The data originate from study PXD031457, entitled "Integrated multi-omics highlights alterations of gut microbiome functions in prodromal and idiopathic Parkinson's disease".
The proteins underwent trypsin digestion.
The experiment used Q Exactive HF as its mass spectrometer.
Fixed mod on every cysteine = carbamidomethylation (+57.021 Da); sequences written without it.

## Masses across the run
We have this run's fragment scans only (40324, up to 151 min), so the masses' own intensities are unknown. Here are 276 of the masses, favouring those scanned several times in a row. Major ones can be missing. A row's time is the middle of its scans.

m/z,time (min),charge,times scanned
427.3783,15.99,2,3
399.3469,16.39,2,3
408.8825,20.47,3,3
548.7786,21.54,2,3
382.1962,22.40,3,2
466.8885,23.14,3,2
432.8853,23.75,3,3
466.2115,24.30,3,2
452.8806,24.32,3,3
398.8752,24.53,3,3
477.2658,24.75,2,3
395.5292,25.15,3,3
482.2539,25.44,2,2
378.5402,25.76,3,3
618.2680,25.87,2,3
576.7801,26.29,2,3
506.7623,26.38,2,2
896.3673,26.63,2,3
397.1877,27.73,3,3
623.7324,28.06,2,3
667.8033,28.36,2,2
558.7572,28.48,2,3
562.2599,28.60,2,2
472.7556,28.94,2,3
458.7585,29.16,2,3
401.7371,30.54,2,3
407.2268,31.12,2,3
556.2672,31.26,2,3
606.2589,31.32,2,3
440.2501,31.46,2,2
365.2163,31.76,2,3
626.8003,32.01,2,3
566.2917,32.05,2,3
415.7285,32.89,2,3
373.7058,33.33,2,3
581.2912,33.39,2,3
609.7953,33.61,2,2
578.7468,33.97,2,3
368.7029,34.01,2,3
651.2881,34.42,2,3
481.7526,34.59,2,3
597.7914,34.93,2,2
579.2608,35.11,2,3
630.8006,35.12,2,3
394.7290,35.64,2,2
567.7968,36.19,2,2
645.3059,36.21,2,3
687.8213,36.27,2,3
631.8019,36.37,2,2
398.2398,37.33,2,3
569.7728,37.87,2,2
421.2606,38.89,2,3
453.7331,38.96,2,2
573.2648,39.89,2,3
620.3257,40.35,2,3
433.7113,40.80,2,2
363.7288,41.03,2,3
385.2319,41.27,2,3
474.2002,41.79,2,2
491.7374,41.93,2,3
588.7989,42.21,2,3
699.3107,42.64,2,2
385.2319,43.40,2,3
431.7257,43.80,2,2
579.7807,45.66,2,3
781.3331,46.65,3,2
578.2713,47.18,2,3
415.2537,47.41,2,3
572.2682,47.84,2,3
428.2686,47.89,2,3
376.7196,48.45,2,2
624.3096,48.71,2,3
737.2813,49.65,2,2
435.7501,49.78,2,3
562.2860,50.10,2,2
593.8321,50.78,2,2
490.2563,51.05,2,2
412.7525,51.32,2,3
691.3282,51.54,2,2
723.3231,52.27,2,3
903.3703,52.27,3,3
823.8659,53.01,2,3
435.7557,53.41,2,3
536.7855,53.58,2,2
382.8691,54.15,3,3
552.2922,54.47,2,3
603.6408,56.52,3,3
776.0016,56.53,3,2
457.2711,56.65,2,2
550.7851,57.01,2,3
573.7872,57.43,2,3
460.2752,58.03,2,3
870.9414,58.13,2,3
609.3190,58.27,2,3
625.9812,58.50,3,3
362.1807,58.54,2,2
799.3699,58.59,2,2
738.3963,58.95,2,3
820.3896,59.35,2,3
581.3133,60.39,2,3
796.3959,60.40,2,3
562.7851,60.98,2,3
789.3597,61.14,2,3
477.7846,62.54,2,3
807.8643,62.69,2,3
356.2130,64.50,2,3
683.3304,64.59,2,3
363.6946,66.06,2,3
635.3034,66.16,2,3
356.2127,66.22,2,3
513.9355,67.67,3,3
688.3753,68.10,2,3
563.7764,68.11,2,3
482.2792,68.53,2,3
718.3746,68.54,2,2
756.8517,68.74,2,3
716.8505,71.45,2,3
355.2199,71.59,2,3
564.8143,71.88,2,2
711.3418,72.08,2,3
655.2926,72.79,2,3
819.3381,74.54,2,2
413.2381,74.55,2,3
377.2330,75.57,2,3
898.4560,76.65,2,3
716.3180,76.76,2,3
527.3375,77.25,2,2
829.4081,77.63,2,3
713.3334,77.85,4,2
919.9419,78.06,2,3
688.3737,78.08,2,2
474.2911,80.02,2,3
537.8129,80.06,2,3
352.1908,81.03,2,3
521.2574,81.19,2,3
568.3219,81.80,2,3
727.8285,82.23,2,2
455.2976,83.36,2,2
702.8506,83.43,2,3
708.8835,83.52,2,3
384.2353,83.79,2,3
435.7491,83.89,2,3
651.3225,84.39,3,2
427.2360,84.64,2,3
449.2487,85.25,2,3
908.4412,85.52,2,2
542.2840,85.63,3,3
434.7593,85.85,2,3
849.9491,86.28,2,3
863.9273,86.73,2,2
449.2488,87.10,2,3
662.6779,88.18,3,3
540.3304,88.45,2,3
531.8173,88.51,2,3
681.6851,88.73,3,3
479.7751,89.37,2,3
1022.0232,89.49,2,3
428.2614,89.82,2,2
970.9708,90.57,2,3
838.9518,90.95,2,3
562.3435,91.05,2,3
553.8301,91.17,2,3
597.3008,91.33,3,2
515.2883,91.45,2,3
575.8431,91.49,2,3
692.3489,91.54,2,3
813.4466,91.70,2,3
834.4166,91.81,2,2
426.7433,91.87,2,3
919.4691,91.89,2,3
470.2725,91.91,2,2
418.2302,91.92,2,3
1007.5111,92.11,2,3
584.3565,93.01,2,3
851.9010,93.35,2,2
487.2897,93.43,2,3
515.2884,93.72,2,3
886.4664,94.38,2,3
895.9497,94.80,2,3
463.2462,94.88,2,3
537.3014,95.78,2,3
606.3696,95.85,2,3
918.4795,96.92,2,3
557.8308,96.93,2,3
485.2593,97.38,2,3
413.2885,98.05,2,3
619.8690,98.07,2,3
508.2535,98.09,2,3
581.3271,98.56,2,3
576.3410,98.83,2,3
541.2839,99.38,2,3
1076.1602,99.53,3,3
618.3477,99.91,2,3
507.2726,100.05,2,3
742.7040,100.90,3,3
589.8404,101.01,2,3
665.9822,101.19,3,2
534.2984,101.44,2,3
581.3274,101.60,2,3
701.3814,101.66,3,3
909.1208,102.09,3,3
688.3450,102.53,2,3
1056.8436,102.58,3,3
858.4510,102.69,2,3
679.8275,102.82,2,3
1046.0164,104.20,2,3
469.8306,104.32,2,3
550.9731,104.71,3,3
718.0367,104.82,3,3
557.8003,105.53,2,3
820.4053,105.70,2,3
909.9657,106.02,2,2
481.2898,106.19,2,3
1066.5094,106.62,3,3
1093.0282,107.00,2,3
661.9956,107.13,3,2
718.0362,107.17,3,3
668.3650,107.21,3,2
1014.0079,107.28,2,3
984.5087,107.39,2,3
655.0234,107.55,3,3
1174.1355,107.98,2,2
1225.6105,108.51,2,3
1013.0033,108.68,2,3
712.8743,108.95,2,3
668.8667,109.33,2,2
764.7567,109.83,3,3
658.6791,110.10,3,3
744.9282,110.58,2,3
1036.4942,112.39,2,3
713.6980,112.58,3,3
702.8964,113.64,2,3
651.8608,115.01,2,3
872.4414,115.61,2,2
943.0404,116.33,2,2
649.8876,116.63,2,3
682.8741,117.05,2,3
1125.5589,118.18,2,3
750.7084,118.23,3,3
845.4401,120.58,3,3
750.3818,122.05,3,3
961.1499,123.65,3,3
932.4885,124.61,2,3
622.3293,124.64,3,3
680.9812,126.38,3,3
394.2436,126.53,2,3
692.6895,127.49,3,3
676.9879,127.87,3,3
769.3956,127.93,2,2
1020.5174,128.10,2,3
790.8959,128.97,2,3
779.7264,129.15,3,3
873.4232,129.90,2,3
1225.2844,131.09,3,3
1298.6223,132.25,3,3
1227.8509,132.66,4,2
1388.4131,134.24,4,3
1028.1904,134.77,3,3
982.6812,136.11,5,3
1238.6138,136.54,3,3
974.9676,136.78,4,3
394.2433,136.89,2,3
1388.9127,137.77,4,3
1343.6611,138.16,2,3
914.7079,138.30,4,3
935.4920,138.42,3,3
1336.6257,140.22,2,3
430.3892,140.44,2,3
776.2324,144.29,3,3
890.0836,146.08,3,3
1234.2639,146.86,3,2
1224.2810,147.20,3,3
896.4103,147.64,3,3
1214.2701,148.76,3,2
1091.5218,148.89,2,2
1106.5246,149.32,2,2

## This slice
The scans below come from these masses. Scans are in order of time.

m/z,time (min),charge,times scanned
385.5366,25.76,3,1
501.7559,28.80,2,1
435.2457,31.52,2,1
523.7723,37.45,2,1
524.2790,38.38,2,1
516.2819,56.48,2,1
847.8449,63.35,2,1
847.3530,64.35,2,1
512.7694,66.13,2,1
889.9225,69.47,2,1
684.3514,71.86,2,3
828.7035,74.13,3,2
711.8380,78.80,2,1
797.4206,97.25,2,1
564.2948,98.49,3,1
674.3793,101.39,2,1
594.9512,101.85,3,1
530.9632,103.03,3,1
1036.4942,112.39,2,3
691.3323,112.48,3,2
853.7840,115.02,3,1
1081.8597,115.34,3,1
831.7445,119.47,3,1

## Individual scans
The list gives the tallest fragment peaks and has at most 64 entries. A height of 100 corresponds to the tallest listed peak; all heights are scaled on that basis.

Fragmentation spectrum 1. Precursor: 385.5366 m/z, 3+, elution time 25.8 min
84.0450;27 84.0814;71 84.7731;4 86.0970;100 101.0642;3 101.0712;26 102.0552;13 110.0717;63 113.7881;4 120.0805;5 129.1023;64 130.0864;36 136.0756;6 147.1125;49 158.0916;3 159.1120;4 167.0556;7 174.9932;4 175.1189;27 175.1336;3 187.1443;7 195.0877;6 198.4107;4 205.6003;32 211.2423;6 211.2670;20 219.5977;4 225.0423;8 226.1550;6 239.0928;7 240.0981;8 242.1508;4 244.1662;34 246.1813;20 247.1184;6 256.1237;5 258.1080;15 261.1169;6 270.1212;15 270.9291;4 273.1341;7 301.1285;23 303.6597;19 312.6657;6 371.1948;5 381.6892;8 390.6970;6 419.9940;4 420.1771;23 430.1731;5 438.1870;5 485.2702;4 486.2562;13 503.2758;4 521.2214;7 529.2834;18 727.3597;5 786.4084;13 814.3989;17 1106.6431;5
Ion assignments:
84.0450	Imm-E-H2O
84.0814	Imm-K-NH3
86.0970	Imm-L/I
101.0712	Imm-Q
102.0552	Imm-E
110.0717	Imm-H
129.1023	y1-H2O
130.0864	y1-NH3
136.0756	Imm-Y
147.1125	y1
219.5977	b3²⁺
240.0981	int. QE-H2O
242.1508	int. IQ
246.1813	y2
258.1080	int. QE
261.1169	b4-H2O²⁺
270.1212	b4²⁺
273.1341	a2
301.1285	b2
371.1948	int. IQE
381.6892	b6-H2O²⁺
420.1771	b3-H2O
438.1870	b3
485.2702	y4-H2O
486.2562	y4-NH3
521.2214	b4-H2O
Putative peptide: HYHTIQEVK - confident, 99%

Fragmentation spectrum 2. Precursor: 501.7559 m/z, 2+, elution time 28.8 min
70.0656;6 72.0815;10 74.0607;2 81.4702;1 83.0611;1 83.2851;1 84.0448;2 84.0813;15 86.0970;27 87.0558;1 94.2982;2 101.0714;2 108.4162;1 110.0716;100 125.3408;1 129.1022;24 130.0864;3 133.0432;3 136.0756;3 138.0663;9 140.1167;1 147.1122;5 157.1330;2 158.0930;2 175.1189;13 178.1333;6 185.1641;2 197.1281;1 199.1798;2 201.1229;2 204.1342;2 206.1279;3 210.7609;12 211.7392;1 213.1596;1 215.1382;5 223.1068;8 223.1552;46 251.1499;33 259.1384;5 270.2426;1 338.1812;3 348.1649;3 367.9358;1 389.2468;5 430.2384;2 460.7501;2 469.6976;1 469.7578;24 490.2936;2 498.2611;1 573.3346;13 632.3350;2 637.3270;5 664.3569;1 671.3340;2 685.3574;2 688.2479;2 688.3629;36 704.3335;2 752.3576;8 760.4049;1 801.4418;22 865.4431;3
Ion assignments:
74.0607	Imm-T
86.0970	Imm-L/I
110.0716	Imm-H
158.0930	y1-NH3
175.1189	y1
197.1281	int. TL-H2O
215.1382	int. TL
223.1552	a2
251.1499	b2
259.1384	y2-NH3
338.1812	a3
348.1649	b3-H2O
389.2468	y3
469.7578	prec-CH4SO²⁺
490.2936	y4
573.3346	y5-CH4SO
637.3270	y5
688.3629	y6-CH4SO
752.3576	y6
801.4418	y7-CH4SO
865.4431	y7
Putative peptide: HLDM(+15.99)TLTR - confident, 99%

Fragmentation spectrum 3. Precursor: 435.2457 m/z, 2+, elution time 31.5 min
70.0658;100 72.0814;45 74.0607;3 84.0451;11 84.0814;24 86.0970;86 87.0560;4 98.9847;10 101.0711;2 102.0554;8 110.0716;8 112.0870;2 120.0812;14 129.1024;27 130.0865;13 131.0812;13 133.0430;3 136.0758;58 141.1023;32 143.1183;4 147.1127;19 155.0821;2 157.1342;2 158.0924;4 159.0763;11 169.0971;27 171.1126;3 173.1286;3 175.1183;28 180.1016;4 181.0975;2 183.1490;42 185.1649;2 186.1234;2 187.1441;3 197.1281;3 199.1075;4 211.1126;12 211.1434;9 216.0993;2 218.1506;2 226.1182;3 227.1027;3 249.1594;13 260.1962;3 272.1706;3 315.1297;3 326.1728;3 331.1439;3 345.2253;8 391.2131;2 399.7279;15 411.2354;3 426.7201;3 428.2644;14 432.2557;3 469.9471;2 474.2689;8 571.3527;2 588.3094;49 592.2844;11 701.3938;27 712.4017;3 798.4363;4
Ion assignments:
70.0658	Imm-P
72.0814	Imm-V
84.0451	Imm-E-H2O
86.0970	Imm-L/I
87.0560	Imm-N
102.0554	Imm-E
112.0870	Imm-R-NH3
141.1023	a2
143.1183	int. AV-CO
158.0924	y1-NH3
169.0971	b2
171.1126	int. AV
175.1183	y1
183.1490	int. PL-CO
211.1434	int. PL
315.1297	int. NEA
345.2253	y3
391.2131	y7-NH3²⁺
399.7279	y7²⁺
474.2689	y4
588.3094	y5
701.3938	y6
798.4363	y7
Putative peptide: APLNEAVR - confident, 99%

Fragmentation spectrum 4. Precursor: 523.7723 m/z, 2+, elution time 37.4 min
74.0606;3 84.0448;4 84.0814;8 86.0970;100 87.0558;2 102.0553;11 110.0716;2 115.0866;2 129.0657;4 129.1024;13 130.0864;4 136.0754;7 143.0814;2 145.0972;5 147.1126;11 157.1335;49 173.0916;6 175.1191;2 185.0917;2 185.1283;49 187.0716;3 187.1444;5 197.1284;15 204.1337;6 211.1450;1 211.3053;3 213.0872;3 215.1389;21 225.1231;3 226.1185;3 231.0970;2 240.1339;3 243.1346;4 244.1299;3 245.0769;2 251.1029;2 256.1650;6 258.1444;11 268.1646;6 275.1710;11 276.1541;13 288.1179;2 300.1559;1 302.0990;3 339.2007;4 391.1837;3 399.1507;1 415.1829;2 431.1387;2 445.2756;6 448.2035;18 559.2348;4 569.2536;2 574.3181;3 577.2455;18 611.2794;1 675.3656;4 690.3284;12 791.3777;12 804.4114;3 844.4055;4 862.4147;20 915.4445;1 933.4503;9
Ion assignments:
74.0606	Imm-T
84.0448	Imm-E-H2O
84.0814	Imm-K-NH3
86.0970	Imm-L/I
102.0553	Imm-E
115.0866	int. AA-CO
129.1024	y1-H2O
130.0864	y1-NH3
143.0814	int. AA
145.0972	int. AT-CO
147.1126	y1
157.1335	a2
173.0916	int. AT
185.1283	b2
187.0716	int. EG
187.1444	int. TL-CO
197.1284	int. TL-H2O
215.1389	int. TL
225.1231	int. LE-H2O
226.1185	int. AAT-H2O
243.1346	int. LE
244.1299	int. AAT
245.0769	int. DE
256.1650	b3
258.1444	y2-H2O
276.1541	y2
300.1559	int. LEG
302.0990	int. EGD
339.2007	b4-H2O
391.1837	y3
415.1829	int. LEGD
431.1387	int. EGDE
448.2035	y4
559.2348	y5-H2O
577.2455	y5
690.3284	y6
791.3777	y7
844.4055	y8-H2O
862.4147	y8
915.4445	y9-H2O
933.4503	y9
Putative peptide: LAATLEGDEK - confident, 99%

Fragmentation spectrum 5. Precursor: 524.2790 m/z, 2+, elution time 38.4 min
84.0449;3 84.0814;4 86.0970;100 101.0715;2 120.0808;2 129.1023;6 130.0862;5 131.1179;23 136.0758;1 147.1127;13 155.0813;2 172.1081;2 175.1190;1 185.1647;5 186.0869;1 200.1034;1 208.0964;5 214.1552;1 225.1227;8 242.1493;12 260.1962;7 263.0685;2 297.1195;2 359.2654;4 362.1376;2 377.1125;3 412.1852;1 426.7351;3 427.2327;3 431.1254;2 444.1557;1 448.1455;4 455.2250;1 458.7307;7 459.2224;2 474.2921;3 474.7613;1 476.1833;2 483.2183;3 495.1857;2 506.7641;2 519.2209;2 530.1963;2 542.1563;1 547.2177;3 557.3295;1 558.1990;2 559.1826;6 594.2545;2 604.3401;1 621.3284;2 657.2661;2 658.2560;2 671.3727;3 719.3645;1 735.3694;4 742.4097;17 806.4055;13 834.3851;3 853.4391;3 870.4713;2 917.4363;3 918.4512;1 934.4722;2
Ion assignments:
84.0449	Imm-Q-NH3
84.0814	Imm-K-NH3
86.0970	Imm-L/I
101.0715	Imm-Q
129.1023	y1-H2O
130.0862	y1-NH3
147.1127	y1
172.1081	int. QA-CO
186.0869	int. AN
200.1034	int. QA
214.1552	a2
225.1227	b2-NH3
242.1493	b2
260.1962	y2
263.0685	int. M(+15.99)D
359.2654	y3
362.1376	int. M(+15.99)DV
377.1125	int. NM(+15.99)D
427.2327	b4
448.1455	int. ANM(+15.99)D
458.7307	y8-H2O²⁺
459.2224	y8-NH3²⁺
474.2921	y4
476.1833	int. NM(+15.99)DV
557.3295	y5-CH4SO
621.3284	y5
671.3727	y6-CH4SO
735.3694	y6
742.4097	y7-CH4SO
806.4055	y7
870.4713	y8-CH4SO
917.4363	y8-NH3
918.4512	y8-NH3 13C
934.4722	y8
Putative peptide: IQANM(+15.99)DVIK - confident, 99%

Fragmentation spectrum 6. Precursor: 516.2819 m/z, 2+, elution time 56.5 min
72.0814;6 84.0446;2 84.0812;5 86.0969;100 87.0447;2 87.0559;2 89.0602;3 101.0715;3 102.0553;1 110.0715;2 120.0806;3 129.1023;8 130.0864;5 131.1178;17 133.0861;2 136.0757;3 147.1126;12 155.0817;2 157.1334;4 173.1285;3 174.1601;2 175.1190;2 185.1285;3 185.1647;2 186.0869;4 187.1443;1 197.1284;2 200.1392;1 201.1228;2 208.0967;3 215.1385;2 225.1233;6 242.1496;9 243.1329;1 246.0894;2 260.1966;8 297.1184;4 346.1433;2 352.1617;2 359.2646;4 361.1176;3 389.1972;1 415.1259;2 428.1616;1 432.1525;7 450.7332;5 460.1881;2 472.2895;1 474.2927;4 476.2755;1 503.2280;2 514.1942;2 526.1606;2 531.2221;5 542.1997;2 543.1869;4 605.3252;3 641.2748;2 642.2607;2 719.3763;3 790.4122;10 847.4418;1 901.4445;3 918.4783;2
Compared with scan 5, this peptide measures about 15.99 Da lighter. The peaks in common include that scan's b2, y1, y2, y3 and y4. Moved by the same mass: that scan's y6 to 719.3763, y7 to 790.4122, y8 to 918.4783.
Ion assignments:
72.0814	Imm-V
84.0446	Imm-Q-NH3
84.0812	Imm-K-NH3
86.0969	Imm-L/I
87.0559	Imm-N
101.0715	Imm-Q
129.1023	y1-H2O
130.0864	y1-NH3
147.1126	y1
186.0869	int. AN
225.1233	b2-NH3
242.1496	b2
246.0894	int. NM
260.1966	y2
346.1433	int. MDV
359.2646	y3
361.1176	int. NMD
432.1525	int. ANMD
450.7332	y8-H2O²⁺
460.1881	int. NMDV
474.2927	y4
719.3763	y6
790.4122	y7
901.4445	y8-NH3
918.4783	y8
Putative peptide: IQANMDVIK - confident, 99%

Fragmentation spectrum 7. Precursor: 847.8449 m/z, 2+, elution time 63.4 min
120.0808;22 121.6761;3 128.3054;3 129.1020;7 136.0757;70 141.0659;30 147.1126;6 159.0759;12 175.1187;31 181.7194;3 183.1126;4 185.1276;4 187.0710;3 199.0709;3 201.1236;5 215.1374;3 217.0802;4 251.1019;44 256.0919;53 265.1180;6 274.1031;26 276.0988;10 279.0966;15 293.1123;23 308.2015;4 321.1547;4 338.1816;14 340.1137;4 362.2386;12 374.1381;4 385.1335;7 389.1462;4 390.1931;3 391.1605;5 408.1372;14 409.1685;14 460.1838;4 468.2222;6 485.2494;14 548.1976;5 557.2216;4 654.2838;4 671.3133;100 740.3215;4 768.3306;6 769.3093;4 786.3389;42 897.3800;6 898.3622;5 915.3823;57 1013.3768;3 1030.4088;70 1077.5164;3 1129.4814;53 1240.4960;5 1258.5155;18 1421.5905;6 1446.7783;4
Ion assignments:
120.0808	Imm-F
136.0757	Imm-Y
141.0659	b2-H2O
159.0759	b2
175.1187	y1
187.0710	int. GE
199.0709	int. TD-H2O
217.0802	int. TD
251.1019	int. DY-CO
256.0919	b3-H2O
265.1180	int. YE-CO
274.1031	b3
279.0966	int. DY
293.1123	int. YE
321.1547	y2-NH3
338.1816	y2
408.1372	int. DYE
468.2222	y3-NH3
485.2494	y3
548.1976	b5-H2O
654.2838	y5-NH3
671.3133	y5
768.3306	y6-H2O
769.3093	y6-NH3
786.3389	y6
897.3800	y7-H2O
898.3622	y7-NH3
915.3823	y7
1013.3768	y8-NH3
1030.4088	y8
1129.4814	y9
1258.5155	y10
1421.5905	y11
Putative peptide: GTDYEVDEN(+0.98)GEFYR - confident, 99%

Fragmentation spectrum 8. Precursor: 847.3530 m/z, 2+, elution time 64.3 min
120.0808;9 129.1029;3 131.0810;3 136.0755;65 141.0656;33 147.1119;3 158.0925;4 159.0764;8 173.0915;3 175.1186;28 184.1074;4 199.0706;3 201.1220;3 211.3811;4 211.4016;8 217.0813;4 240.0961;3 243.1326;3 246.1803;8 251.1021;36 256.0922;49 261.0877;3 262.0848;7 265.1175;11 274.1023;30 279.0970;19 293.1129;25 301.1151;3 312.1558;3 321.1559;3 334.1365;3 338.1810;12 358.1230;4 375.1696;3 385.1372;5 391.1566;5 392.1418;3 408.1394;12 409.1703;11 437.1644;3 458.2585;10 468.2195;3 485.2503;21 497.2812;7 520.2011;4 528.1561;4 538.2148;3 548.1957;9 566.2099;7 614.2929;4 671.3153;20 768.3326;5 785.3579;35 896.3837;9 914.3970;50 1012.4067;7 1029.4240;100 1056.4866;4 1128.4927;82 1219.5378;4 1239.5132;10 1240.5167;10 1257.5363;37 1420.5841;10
Relative to scan 7, this peptide measures about 0.98 Da lighter. The peaks in common include scan 7's b2, b3, y1, y2, y3 and y5. Moved by the same mass: that scan's y6 to 785.3579, y7 to 914.3970, y8 to 1029.4240, y9 to 1128.4927, y10 to 1257.5363.
Ion assignments:
120.0808	Imm-F
131.0810	a2
136.0755	Imm-Y
141.0656	b2-H2O
158.0925	y1-NH3
159.0764	b2
175.1186	y1
199.0706	int. TD-H2O
217.0813	int. TD
251.1021	int. DY-CO
256.0922	b3-H2O
265.1175	int. YE-CO
274.1023	b3
279.0970	int. DY
293.1129	int. YE
301.1151	int. ENG
321.1559	y2-NH3
334.1365	int. GEF
338.1810	y2
408.1394	int. DYE
409.1703	a4
437.1644	b4
468.2195	y3-NH3
485.2503	y3
538.2148	a5
548.1957	b5-H2O
566.2099	b5
614.2929	y4
671.3153	y5
785.3579	y6
896.3837	y7-H2O
914.3970	y7
1012.4067	y8-NH3
1029.4240	y8
1128.4927	y9
1239.5132	y10-H2O
1240.5167	y10-NH3
1257.5363	y10
1420.5841	y11
Putative peptide: GTDYEVDENGEFYR - confident, 99%

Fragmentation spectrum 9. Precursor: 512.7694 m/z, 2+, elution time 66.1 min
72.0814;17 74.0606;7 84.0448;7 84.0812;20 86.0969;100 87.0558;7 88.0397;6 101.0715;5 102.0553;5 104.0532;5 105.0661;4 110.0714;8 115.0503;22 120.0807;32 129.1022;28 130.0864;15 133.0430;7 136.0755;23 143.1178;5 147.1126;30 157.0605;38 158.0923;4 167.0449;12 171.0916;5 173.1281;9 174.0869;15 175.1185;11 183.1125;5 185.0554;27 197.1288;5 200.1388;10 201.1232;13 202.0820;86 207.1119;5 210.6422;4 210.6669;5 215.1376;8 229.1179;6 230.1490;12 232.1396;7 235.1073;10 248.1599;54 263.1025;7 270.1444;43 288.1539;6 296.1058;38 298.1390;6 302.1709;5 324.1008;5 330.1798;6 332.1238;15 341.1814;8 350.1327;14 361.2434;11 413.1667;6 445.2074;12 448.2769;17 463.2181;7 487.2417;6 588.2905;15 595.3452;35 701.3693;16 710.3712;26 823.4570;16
Ion assignments:
74.0606	Imm-T
84.0812	Imm-K-NH3
86.0969	Imm-L/I
87.0558	Imm-N
88.0397	Imm-D
120.0807	Imm-F
129.1022	y1-H2O
130.0864	y1-NH3
147.1126	y1
173.1281	int. SI-CO
174.0869	a2
183.1125	int. SI-H2O
185.0554	b2-NH3
197.1288	int. IT-H2O
201.1232	int. SI
202.0820	b2
207.1119	int. FS-CO
215.1376	int. IT
229.1179	int. LD
230.1490	y2-H2O
235.1073	int. FS
248.1599	y2
263.1025	int. DF
298.1390	b3-NH3
302.1709	int. SIT
332.1238	int. DFS-H2O
350.1327	int. DFS
361.2434	y3
413.1667	b4-NH3
448.2769	y4
463.2181	int. LDFS
595.3452	y5
710.3712	y6
823.4570	y7
Putative peptide: SNLDFSITK - confident, 99%

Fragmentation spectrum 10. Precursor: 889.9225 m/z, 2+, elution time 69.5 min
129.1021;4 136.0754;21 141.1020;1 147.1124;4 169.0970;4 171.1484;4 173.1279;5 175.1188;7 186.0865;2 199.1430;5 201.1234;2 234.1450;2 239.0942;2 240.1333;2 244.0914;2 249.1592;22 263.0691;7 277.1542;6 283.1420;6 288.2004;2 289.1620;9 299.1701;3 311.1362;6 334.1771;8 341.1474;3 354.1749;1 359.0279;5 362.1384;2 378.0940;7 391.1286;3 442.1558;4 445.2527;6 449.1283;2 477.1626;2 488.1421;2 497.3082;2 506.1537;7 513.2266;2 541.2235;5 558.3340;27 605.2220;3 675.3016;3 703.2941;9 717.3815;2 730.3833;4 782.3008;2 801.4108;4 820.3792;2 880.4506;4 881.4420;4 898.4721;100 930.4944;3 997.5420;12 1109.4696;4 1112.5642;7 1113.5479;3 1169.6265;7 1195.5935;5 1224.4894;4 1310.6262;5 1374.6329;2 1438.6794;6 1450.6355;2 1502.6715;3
Ion assignments:
136.0754	Imm-Y
141.1020	int. PA-CO
169.0970	int. PA
175.1188	y1
244.0914	int. GAD
249.1592	a2
263.0691	int. DM(+15.99)
277.1542	b2
289.1620	y3
334.1771	b3
341.1474	int. PAGD
362.1384	int. M(+15.99)DV
378.0940	int. DM(+15.99)D
391.1286	int. GADM(+15.99)
445.2527	y5
449.1283	int. ADM(+15.99)D
477.1626	int. DM(+15.99)DV
558.3340	y6
730.3833	y8
782.3008	b7
801.4108	y9
880.4506	y10-H2O
881.4420	y10-H2O 13C
898.4721	y10
997.5420	y11
1112.5642	y12
1310.6262	y14-CH4SO
1374.6329	y14
1438.6794	y16-CH4SO
1502.6715	y16
Putative peptide: YIGADM(+15.99)DVPAGDIGVGGR - confident, 99%
Apparently also in the isolation window: VVLGQPAAASDDAEATPAANVNTANAVK [z=3] - y1 147.1124, b2 199.1430, b5 497.3082, y7 717.3815, y9 930.4944, y12 1169.6265, b13 1195.5935

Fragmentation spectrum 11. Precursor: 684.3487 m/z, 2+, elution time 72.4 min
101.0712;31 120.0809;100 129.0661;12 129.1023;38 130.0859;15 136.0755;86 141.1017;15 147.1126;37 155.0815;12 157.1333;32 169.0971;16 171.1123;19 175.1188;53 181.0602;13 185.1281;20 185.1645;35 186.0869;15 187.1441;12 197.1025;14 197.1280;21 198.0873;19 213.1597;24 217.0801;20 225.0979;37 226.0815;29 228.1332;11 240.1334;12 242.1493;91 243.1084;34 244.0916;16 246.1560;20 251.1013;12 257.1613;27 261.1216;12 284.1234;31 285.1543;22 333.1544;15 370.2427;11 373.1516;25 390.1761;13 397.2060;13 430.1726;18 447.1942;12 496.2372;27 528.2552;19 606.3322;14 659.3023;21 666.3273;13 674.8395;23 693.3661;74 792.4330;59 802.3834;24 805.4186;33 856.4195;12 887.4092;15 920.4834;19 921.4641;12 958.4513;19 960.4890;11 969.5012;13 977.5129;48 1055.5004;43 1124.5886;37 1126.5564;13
Ion assignments:
101.0712	a1
120.0809	Imm-F
175.1188	y1
225.0979	b2-H2O
226.0815	b2-NH3
243.1084	b2
257.1613	y2-NH3
285.1543	int. GQV
333.1544	int. FGQ
373.1516	b3-NH3
390.1761	b3
430.1726	b4-NH3
447.1942	b4
606.3322	y5
674.8395	prec-H2O²⁺
693.3661	y6
792.4330	y7
920.4834	y8
960.4890	y9-NH3
977.5129	y9
1124.5886	y10
Putative peptide: QNFGQVSNAFVR with an M+1 precursor - confident, 99%

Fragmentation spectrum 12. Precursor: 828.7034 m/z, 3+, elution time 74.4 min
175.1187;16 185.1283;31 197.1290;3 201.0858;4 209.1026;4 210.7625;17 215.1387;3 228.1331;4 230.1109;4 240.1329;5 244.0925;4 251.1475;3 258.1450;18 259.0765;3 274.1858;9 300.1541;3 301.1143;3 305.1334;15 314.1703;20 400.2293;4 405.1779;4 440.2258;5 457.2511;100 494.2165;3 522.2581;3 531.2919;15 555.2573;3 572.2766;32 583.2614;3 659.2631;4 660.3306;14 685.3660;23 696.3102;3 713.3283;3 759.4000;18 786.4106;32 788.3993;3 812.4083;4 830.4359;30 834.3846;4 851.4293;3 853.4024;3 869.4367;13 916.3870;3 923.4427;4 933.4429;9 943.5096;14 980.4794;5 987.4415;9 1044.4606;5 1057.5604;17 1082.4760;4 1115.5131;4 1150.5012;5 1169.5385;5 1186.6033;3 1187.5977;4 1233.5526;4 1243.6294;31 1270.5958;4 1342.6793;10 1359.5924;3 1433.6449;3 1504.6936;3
Ion assignments:
175.1187	y1
197.1290	int. TI-H2O
209.1026	int. HA
215.1387	int. TI
240.1329	b3-H2O
244.0925	int. DQ
251.1475	int. IH
258.1450	b3
301.1143	int. GDQ
400.2293	y3
405.1779	b4
440.2258	y4-NH3
457.2511	y4
494.2165	b9²⁺
555.2573	y5-NH3
572.2766	y5
685.3660	y6
786.4106	y7
869.4367	y8-CH4SO
923.4427	b9-CH4SO
933.4429	y8
987.4415	b9
1150.5012	b10
1169.5385	y11-CH4SO
1233.5526	y11
1270.5958	y12-CH4SO
1359.5924	b13-CH4SO
1433.6449	y13-CH4SO
1504.6936	y14-CH4SO
Putative peptide: SGIM(+15.99)CTIHAYTGDQM(+15.99)TLDGPQR - confident, 99%

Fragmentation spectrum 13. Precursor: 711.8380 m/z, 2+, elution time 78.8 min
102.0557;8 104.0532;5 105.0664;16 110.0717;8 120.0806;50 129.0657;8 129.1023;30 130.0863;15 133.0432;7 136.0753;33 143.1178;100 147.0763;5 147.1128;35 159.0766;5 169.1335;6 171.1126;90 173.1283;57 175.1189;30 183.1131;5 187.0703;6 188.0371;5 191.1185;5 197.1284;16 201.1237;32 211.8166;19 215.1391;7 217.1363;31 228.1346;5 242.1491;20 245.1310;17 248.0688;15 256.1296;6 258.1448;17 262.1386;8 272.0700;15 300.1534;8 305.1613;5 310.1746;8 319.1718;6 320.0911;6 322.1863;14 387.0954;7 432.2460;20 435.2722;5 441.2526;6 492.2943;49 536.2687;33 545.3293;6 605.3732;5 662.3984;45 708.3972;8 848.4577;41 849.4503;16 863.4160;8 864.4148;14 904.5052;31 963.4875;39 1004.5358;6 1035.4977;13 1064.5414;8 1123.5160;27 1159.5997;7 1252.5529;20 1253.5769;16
Ion assignments:
102.0557	Imm-E
120.0806	Imm-F
133.0432	Imm-C(cam)
143.1178	a2
159.0766	int. GE-CO
171.1126	b2
175.1189	y1
187.0703	int. GE
228.1346	int. GIG
300.1534	b3
305.1613	y2-NH3
322.1863	y2
435.2722	y3
492.2943	y4
605.3732	y5
662.3984	y6
848.4577	y8
849.4503	y8 13C
963.4875	y9
1123.5160	y10
1252.5529	y11
1253.5769	y11 13C
Putative peptide: AVECDGEGIGLFR - confident, 99%

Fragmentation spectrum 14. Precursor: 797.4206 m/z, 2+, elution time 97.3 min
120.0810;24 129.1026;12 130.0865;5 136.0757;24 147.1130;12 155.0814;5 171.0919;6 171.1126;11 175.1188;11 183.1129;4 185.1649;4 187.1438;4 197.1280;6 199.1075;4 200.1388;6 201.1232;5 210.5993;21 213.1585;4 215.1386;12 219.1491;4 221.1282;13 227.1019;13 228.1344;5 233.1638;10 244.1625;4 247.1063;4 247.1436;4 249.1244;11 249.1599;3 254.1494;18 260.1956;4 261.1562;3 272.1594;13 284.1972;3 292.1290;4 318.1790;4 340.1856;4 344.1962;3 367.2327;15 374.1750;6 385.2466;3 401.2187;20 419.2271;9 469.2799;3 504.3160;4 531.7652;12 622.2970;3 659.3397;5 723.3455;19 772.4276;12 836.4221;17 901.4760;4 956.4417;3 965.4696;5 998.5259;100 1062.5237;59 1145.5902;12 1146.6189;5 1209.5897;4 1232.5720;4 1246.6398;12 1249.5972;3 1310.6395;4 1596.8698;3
Ion assignments:
120.0810	Imm-F
171.1126	b2
175.1188	y1
254.1494	int. GIT-H2O
272.1594	int. GIT
284.1972	b3
340.1856	int. PEI
367.2327	b4-H2O
374.1750	int. FPE
385.2466	b4
419.2271	int. GITF
531.7652	y9²⁺
622.2970	y5
659.3397	y6-CH4SO
723.3455	y6
772.4276	y7-CH4SO
836.4221	y7
901.4760	y8-CH4SO
965.4696	y8
998.5259	y9-CH4SO
1062.5237	y9
1145.5902	y10-CH4SO
1209.5897	y10
1246.6398	y11-CH4SO
1310.6395	y11
Putative peptide: LGITFPEITAM(+15.99)QTR - confident, 99%

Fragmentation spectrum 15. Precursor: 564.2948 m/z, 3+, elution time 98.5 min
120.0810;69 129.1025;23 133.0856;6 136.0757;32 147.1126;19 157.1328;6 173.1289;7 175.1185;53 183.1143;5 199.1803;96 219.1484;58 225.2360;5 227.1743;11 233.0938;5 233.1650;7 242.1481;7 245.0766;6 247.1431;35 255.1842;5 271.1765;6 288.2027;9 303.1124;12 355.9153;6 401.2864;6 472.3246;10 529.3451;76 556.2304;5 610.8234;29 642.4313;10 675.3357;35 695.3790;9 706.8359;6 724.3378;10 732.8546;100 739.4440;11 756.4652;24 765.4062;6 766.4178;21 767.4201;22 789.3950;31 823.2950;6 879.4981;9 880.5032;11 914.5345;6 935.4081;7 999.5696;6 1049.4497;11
Ion assignments:
175.1185	y1
199.1803	a2
227.1743	b2
242.1481	int. IGA
245.0766	int. DE
271.1765	y2-NH3
288.2027	y2
401.2864	y3
472.3246	y4
529.3451	y5
610.8234	y12²⁺
642.4313	y6
675.3357	y13²⁺
732.8546	y14²⁺
739.4440	y7-NH3
756.4652	y7
789.3950	y15²⁺
935.4081	b9
1049.4497	b10
Putative peptide: LLDEAQAGDNIGALLR, carrying a sodium ion in place of a proton (+21.982 Da) at an undetermined site - fairly confident, 90%

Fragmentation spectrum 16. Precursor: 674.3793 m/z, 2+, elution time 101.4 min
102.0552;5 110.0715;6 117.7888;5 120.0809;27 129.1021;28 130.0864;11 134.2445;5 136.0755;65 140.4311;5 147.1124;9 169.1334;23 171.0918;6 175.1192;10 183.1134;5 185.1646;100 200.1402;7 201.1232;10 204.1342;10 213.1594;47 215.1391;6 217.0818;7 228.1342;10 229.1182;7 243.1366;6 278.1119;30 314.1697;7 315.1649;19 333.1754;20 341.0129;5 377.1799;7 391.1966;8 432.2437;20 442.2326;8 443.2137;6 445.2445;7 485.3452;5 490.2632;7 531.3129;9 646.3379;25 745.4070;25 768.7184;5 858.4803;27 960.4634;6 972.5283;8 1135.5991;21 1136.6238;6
Ion assignments:
102.0552	Imm-E
129.1021	y1-H2O
130.0864	y1-NH3
136.0755	Imm-Y
147.1124	y1
185.1646	a2
200.1402	int. NL-CO
201.1232	int. VE-CO
204.1342	y2
213.1594	b2
228.1342	int. NL
229.1182	int. VE
278.1119	int. YN
314.1697	int. VDV
315.1649	y3-H2O
333.1754	y3
377.1799	int. VYN
391.1966	int. YNL
432.2437	y4
442.2326	int. NLVD
443.2137	int. DVVE
490.2632	b4
531.3129	y5
646.3379	y6
745.4070	y7
972.5283	y9
1135.5991	y10
Putative peptide: IVYNLVDVVEGK - confident, 99%

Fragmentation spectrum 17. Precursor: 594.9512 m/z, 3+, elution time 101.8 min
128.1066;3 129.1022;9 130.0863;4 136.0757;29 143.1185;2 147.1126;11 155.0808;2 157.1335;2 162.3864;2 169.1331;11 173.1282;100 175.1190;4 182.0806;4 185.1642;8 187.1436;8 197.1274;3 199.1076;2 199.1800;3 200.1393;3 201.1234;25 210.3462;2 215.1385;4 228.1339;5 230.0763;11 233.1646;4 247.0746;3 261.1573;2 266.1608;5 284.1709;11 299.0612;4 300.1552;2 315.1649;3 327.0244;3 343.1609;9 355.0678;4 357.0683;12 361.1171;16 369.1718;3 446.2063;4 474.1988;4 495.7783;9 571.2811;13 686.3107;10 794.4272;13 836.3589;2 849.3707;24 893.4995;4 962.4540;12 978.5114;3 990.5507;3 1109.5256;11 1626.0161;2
Ion assignments:
129.1022	y1-H2O
130.0863	y1-NH3
136.0757	Imm-Y
147.1126	y1
173.1282	a2
200.1393	int. NL-CO
201.1234	b2
228.1339	int. NL
230.0763	int. DN
233.1646	int. LF-CO
247.0746	int. MD
261.1573	int. LF
266.1608	y2-H2O
284.1709	y2
343.1609	int. DNL
361.1171	int. MDN
474.1988	int. LMDN
571.2811	y5
686.3107	y6
849.3707	y7
962.4540	y8
1109.5256	y9
Putative peptide: SLMDNLFIYDGTEHK - confident, 99%

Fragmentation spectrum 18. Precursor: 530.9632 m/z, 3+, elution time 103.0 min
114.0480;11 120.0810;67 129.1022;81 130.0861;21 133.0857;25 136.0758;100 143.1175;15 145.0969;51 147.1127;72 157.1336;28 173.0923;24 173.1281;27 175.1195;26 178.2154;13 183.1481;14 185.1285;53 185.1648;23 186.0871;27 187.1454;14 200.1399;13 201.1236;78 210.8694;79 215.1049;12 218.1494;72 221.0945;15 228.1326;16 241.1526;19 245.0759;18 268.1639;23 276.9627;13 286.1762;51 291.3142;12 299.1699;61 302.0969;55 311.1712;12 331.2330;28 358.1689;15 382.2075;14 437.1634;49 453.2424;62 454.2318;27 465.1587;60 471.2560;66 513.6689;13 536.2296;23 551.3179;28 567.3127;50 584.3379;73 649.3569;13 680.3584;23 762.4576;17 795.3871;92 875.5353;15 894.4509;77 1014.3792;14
Ion assignments:
129.1022	y1-H2O
130.0861	y1-NH3
136.0758	Imm-Y
145.0969	a2
147.1127	y1
157.1336	int. AI-CO
173.0923	b2
185.1285	int. AI
186.0871	int. AN
200.1399	y2-H2O
201.1236	y2-NH3
215.1049	int. VD
218.1494	y2
221.0945	int. GY
228.1326	int. NI
245.0759	int. DE
268.1639	b3-H2O
286.1762	b3
299.1699	int. IAN
302.0969	int. DEG
331.2330	y3
453.2424	b5-H2O
454.2318	b5-NH3
465.1587	int. DEGY
471.2560	b5
551.3179	y5
567.3127	b6-NH3
584.3379	b6
680.3584	y6
795.3871	y7
894.4509	y8
Putative peptide: TAIANILVDEGYIAK - confident, 99%

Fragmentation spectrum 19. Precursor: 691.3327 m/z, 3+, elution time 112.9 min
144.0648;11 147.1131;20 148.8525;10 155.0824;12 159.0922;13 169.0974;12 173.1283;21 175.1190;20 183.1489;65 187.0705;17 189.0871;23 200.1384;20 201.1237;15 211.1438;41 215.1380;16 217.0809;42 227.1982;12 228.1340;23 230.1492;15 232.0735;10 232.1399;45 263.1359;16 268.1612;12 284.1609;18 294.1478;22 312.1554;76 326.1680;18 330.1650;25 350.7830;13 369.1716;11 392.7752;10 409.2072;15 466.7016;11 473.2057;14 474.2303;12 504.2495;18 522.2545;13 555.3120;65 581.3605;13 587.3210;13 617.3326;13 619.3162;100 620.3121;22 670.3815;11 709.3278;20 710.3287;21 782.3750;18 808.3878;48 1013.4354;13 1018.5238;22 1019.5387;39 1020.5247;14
Ion assignments:
147.1131	y1
189.0871	a2
217.0809	b2
230.1492	y2-CH4SO
294.1478	y2
312.1554	b3-H2O
326.1680	int. PLD
330.1650	b3
473.2057	int. PLDM(+15.99)
504.2495	y4-H2O
522.2545	y4
555.3120	y5-CH4SO
619.3162	y5
620.3121	y5 13C
670.3815	b6
782.3750	y6
1013.4354	y8
Putative peptide: DTILNINFQCAYPLDM(+15.99)K - confident, 99%

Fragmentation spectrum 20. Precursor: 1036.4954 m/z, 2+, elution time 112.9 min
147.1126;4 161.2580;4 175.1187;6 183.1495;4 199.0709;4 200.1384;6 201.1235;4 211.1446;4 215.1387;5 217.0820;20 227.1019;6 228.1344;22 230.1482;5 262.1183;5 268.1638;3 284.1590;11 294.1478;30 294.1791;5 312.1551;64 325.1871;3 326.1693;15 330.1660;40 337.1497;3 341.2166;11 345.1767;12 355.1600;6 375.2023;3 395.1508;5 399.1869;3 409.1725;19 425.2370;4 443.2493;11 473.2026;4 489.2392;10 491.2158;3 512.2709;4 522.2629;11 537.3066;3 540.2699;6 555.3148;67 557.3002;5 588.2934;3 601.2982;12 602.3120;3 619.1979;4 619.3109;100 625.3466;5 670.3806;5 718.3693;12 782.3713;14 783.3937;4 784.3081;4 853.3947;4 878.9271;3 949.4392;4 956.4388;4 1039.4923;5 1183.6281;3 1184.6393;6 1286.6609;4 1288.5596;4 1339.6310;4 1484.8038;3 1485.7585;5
Same neutral mass as scan 19, at another charge and at about the same time. The peaks in common include that scan's b2, b3, b6, y1, y2, y4, y5 and y6.
Ion assignments:
147.1126	y1
183.1495	int. PL-CO
199.0709	b2-H2O
200.1384	int. LN-CO
211.1446	int. PL
215.1387	int. TI
217.0820	b2
228.1344	int. LN
230.1482	y2-CH4SO
262.1183	int. NF
294.1478	y2
312.1551	b3-H2O
326.1693	int. PLD
330.1660	b3
341.2166	int. ILN
345.1767	y3-CH4SO
375.2023	int. INF
409.1725	y3
425.2370	b4-H2O
443.2493	b4
473.2026	int. PLDM(+15.99)
489.2392	int. NINF
522.2629	y4
540.2699	b5-NH3
555.3148	y5-CH4SO
557.3002	b5
601.2982	y5-H2O
602.3120	y5-H2O 13C
619.3109	y5
670.3806	b6
718.3693	y6-CH4SO
782.3713	y6
853.3947	y7
949.4392	y8-CH4SO
1288.5596	y10
Putative peptide: DTILNINFQCAYPLDM(+15.99)K - confident, 99%

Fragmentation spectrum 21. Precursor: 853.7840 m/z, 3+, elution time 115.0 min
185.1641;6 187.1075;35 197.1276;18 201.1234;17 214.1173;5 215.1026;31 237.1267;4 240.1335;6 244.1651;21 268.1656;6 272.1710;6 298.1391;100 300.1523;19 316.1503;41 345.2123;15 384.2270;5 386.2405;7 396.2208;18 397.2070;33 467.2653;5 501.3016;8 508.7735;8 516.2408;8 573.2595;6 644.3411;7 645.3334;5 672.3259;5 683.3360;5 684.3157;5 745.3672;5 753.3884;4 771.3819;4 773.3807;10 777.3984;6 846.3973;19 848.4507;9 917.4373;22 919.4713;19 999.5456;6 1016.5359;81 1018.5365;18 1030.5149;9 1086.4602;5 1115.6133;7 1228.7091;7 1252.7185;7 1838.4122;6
Ion assignments:
187.1075	a2
197.1276	int. VP
201.1234	int. VT
215.1026	b2
240.1335	int. PAA
244.1651	y2
268.1656	int. PVA
298.1391	b3-H2O
316.1503	b3
345.2123	y3
396.2208	int. PVAQ
397.2070	b4-H2O
467.2653	int. PVAQA
501.3016	y5
508.7735	y10²⁺
516.2408	int. PAAFE
573.2595	int. PAAFEG
848.4507	y8
1016.5359	y10
1115.6133	y11
Putative peptide: DVTVPVAQASEYALVPAAFEGVTPK - fairly confident, 90%

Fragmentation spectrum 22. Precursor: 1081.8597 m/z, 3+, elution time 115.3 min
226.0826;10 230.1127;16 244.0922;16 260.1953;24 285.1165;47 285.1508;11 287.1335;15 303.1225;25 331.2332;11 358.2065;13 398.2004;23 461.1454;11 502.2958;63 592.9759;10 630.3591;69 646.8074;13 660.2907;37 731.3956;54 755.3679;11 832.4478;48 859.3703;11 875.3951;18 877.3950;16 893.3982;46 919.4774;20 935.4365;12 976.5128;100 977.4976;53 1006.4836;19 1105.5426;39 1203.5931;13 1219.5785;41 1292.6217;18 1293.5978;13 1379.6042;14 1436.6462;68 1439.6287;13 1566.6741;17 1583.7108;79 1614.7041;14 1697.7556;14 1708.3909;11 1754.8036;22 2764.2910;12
Ion assignments:
226.0826	int. EN-H2O
230.1127	int. TQ
244.0922	int. EN
260.1953	y2
285.1165	b3-H2O
285.1508	int. QGV
287.1335	int. TQG
303.1225	b3
331.2332	y3
398.2004	b4-H2O
461.1454	int. GCNE
502.2958	y5
630.3591	y7
731.3956	y8
832.4478	y9
875.3951	b8-H2O
877.3950	y18²⁺
893.3982	b8
919.4774	y10
976.5128	y11
1006.4836	b9
1105.5426	y12
1219.5785	y13
1292.6217	b12
1379.6042	y14
1436.6462	y15
1566.6741	y16-NH3
1583.7108	y16
Putative peptide: SQSIAENYITQGVVGIFGCNEGSTTGAGNAIK - confident, 99%

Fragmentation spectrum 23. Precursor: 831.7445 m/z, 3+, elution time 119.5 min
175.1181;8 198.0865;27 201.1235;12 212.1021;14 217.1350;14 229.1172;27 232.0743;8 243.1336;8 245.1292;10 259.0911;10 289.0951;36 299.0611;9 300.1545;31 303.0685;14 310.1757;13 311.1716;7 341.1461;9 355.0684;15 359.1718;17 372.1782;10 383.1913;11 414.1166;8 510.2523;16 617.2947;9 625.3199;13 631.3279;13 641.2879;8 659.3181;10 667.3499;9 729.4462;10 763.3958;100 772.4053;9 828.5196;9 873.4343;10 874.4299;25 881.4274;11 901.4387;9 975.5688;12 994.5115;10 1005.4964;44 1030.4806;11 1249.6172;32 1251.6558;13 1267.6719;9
Ion assignments:
201.1235	int. IS
212.1021	int. NP
217.1350	int. PF-CO
229.1172	int. EV
232.0743	b2
243.1336	int. LE
245.1292	int. PF
259.0911	int. EE
289.0951	b3
300.1545	int. VEA
310.1757	y2
311.1716	int. VNP
359.1718	int. NPF
372.1782	int. LEE
383.1913	int. PGVE
510.2523	y4
617.2947	int. PGVEAY
625.3199	y11²⁺
631.3279	a7
659.3181	b7
763.3958	y7
772.4053	b8
873.4343	y8-H2O
874.4299	y8-NH3
901.4387	b9
1005.4964	y9
1030.4806	b10
1249.6172	y11
Putative peptide: ACGISGLLEEVNPFNQPGVEAYK with an M+1 precursor - confident, 99%

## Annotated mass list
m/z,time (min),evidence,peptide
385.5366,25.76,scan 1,HYHTIQEVK
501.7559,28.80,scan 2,HLDM(+15.99)TLTR
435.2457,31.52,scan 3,APLNEAVR
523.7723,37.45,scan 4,LAATLEGDEK
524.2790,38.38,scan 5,IQANM(+15.99)DVIK
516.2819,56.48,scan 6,IQANMDVIK
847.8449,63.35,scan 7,GTDYEVDEN(+0.98)GEFYR
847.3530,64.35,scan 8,GTDYEVDENGEFYR
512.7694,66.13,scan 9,SNLDFSITK
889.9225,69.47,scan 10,YIGADM(+15.99)DVPAGDIGVGGR
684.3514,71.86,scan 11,QNFGQVSNAFVR with an M+1 precursor
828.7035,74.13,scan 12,SGIM(+15.99)CTIHAYTGDQM(+15.99)TLDGPQR
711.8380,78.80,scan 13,AVECDGEGIGLFR
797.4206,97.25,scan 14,LGITFPEITAM(+15.99)QTR
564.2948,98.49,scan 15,"LLDEAQAGDNIGALLR plus a sodium ion in place of a proton (+21.982 Da), site not determined"
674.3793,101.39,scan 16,IVYNLVDVVEGK
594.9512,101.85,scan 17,SLMDNLFIYDGTEHK
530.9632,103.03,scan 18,TAIANILVDEGYIAK
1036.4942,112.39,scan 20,DTILNINFQCAYPLDM(+15.99)K
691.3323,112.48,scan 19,DTILNINFQCAYPLDM(+15.99)K
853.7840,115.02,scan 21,DVTVPVAQASEYALVPAAFEGVTPK
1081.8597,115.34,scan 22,SQSIAENYITQGVVGIFGCNEGSTTGAGNAIK
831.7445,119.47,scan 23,ACGISGLLEEVNPFNQPGVEAYK with an M+1 precursor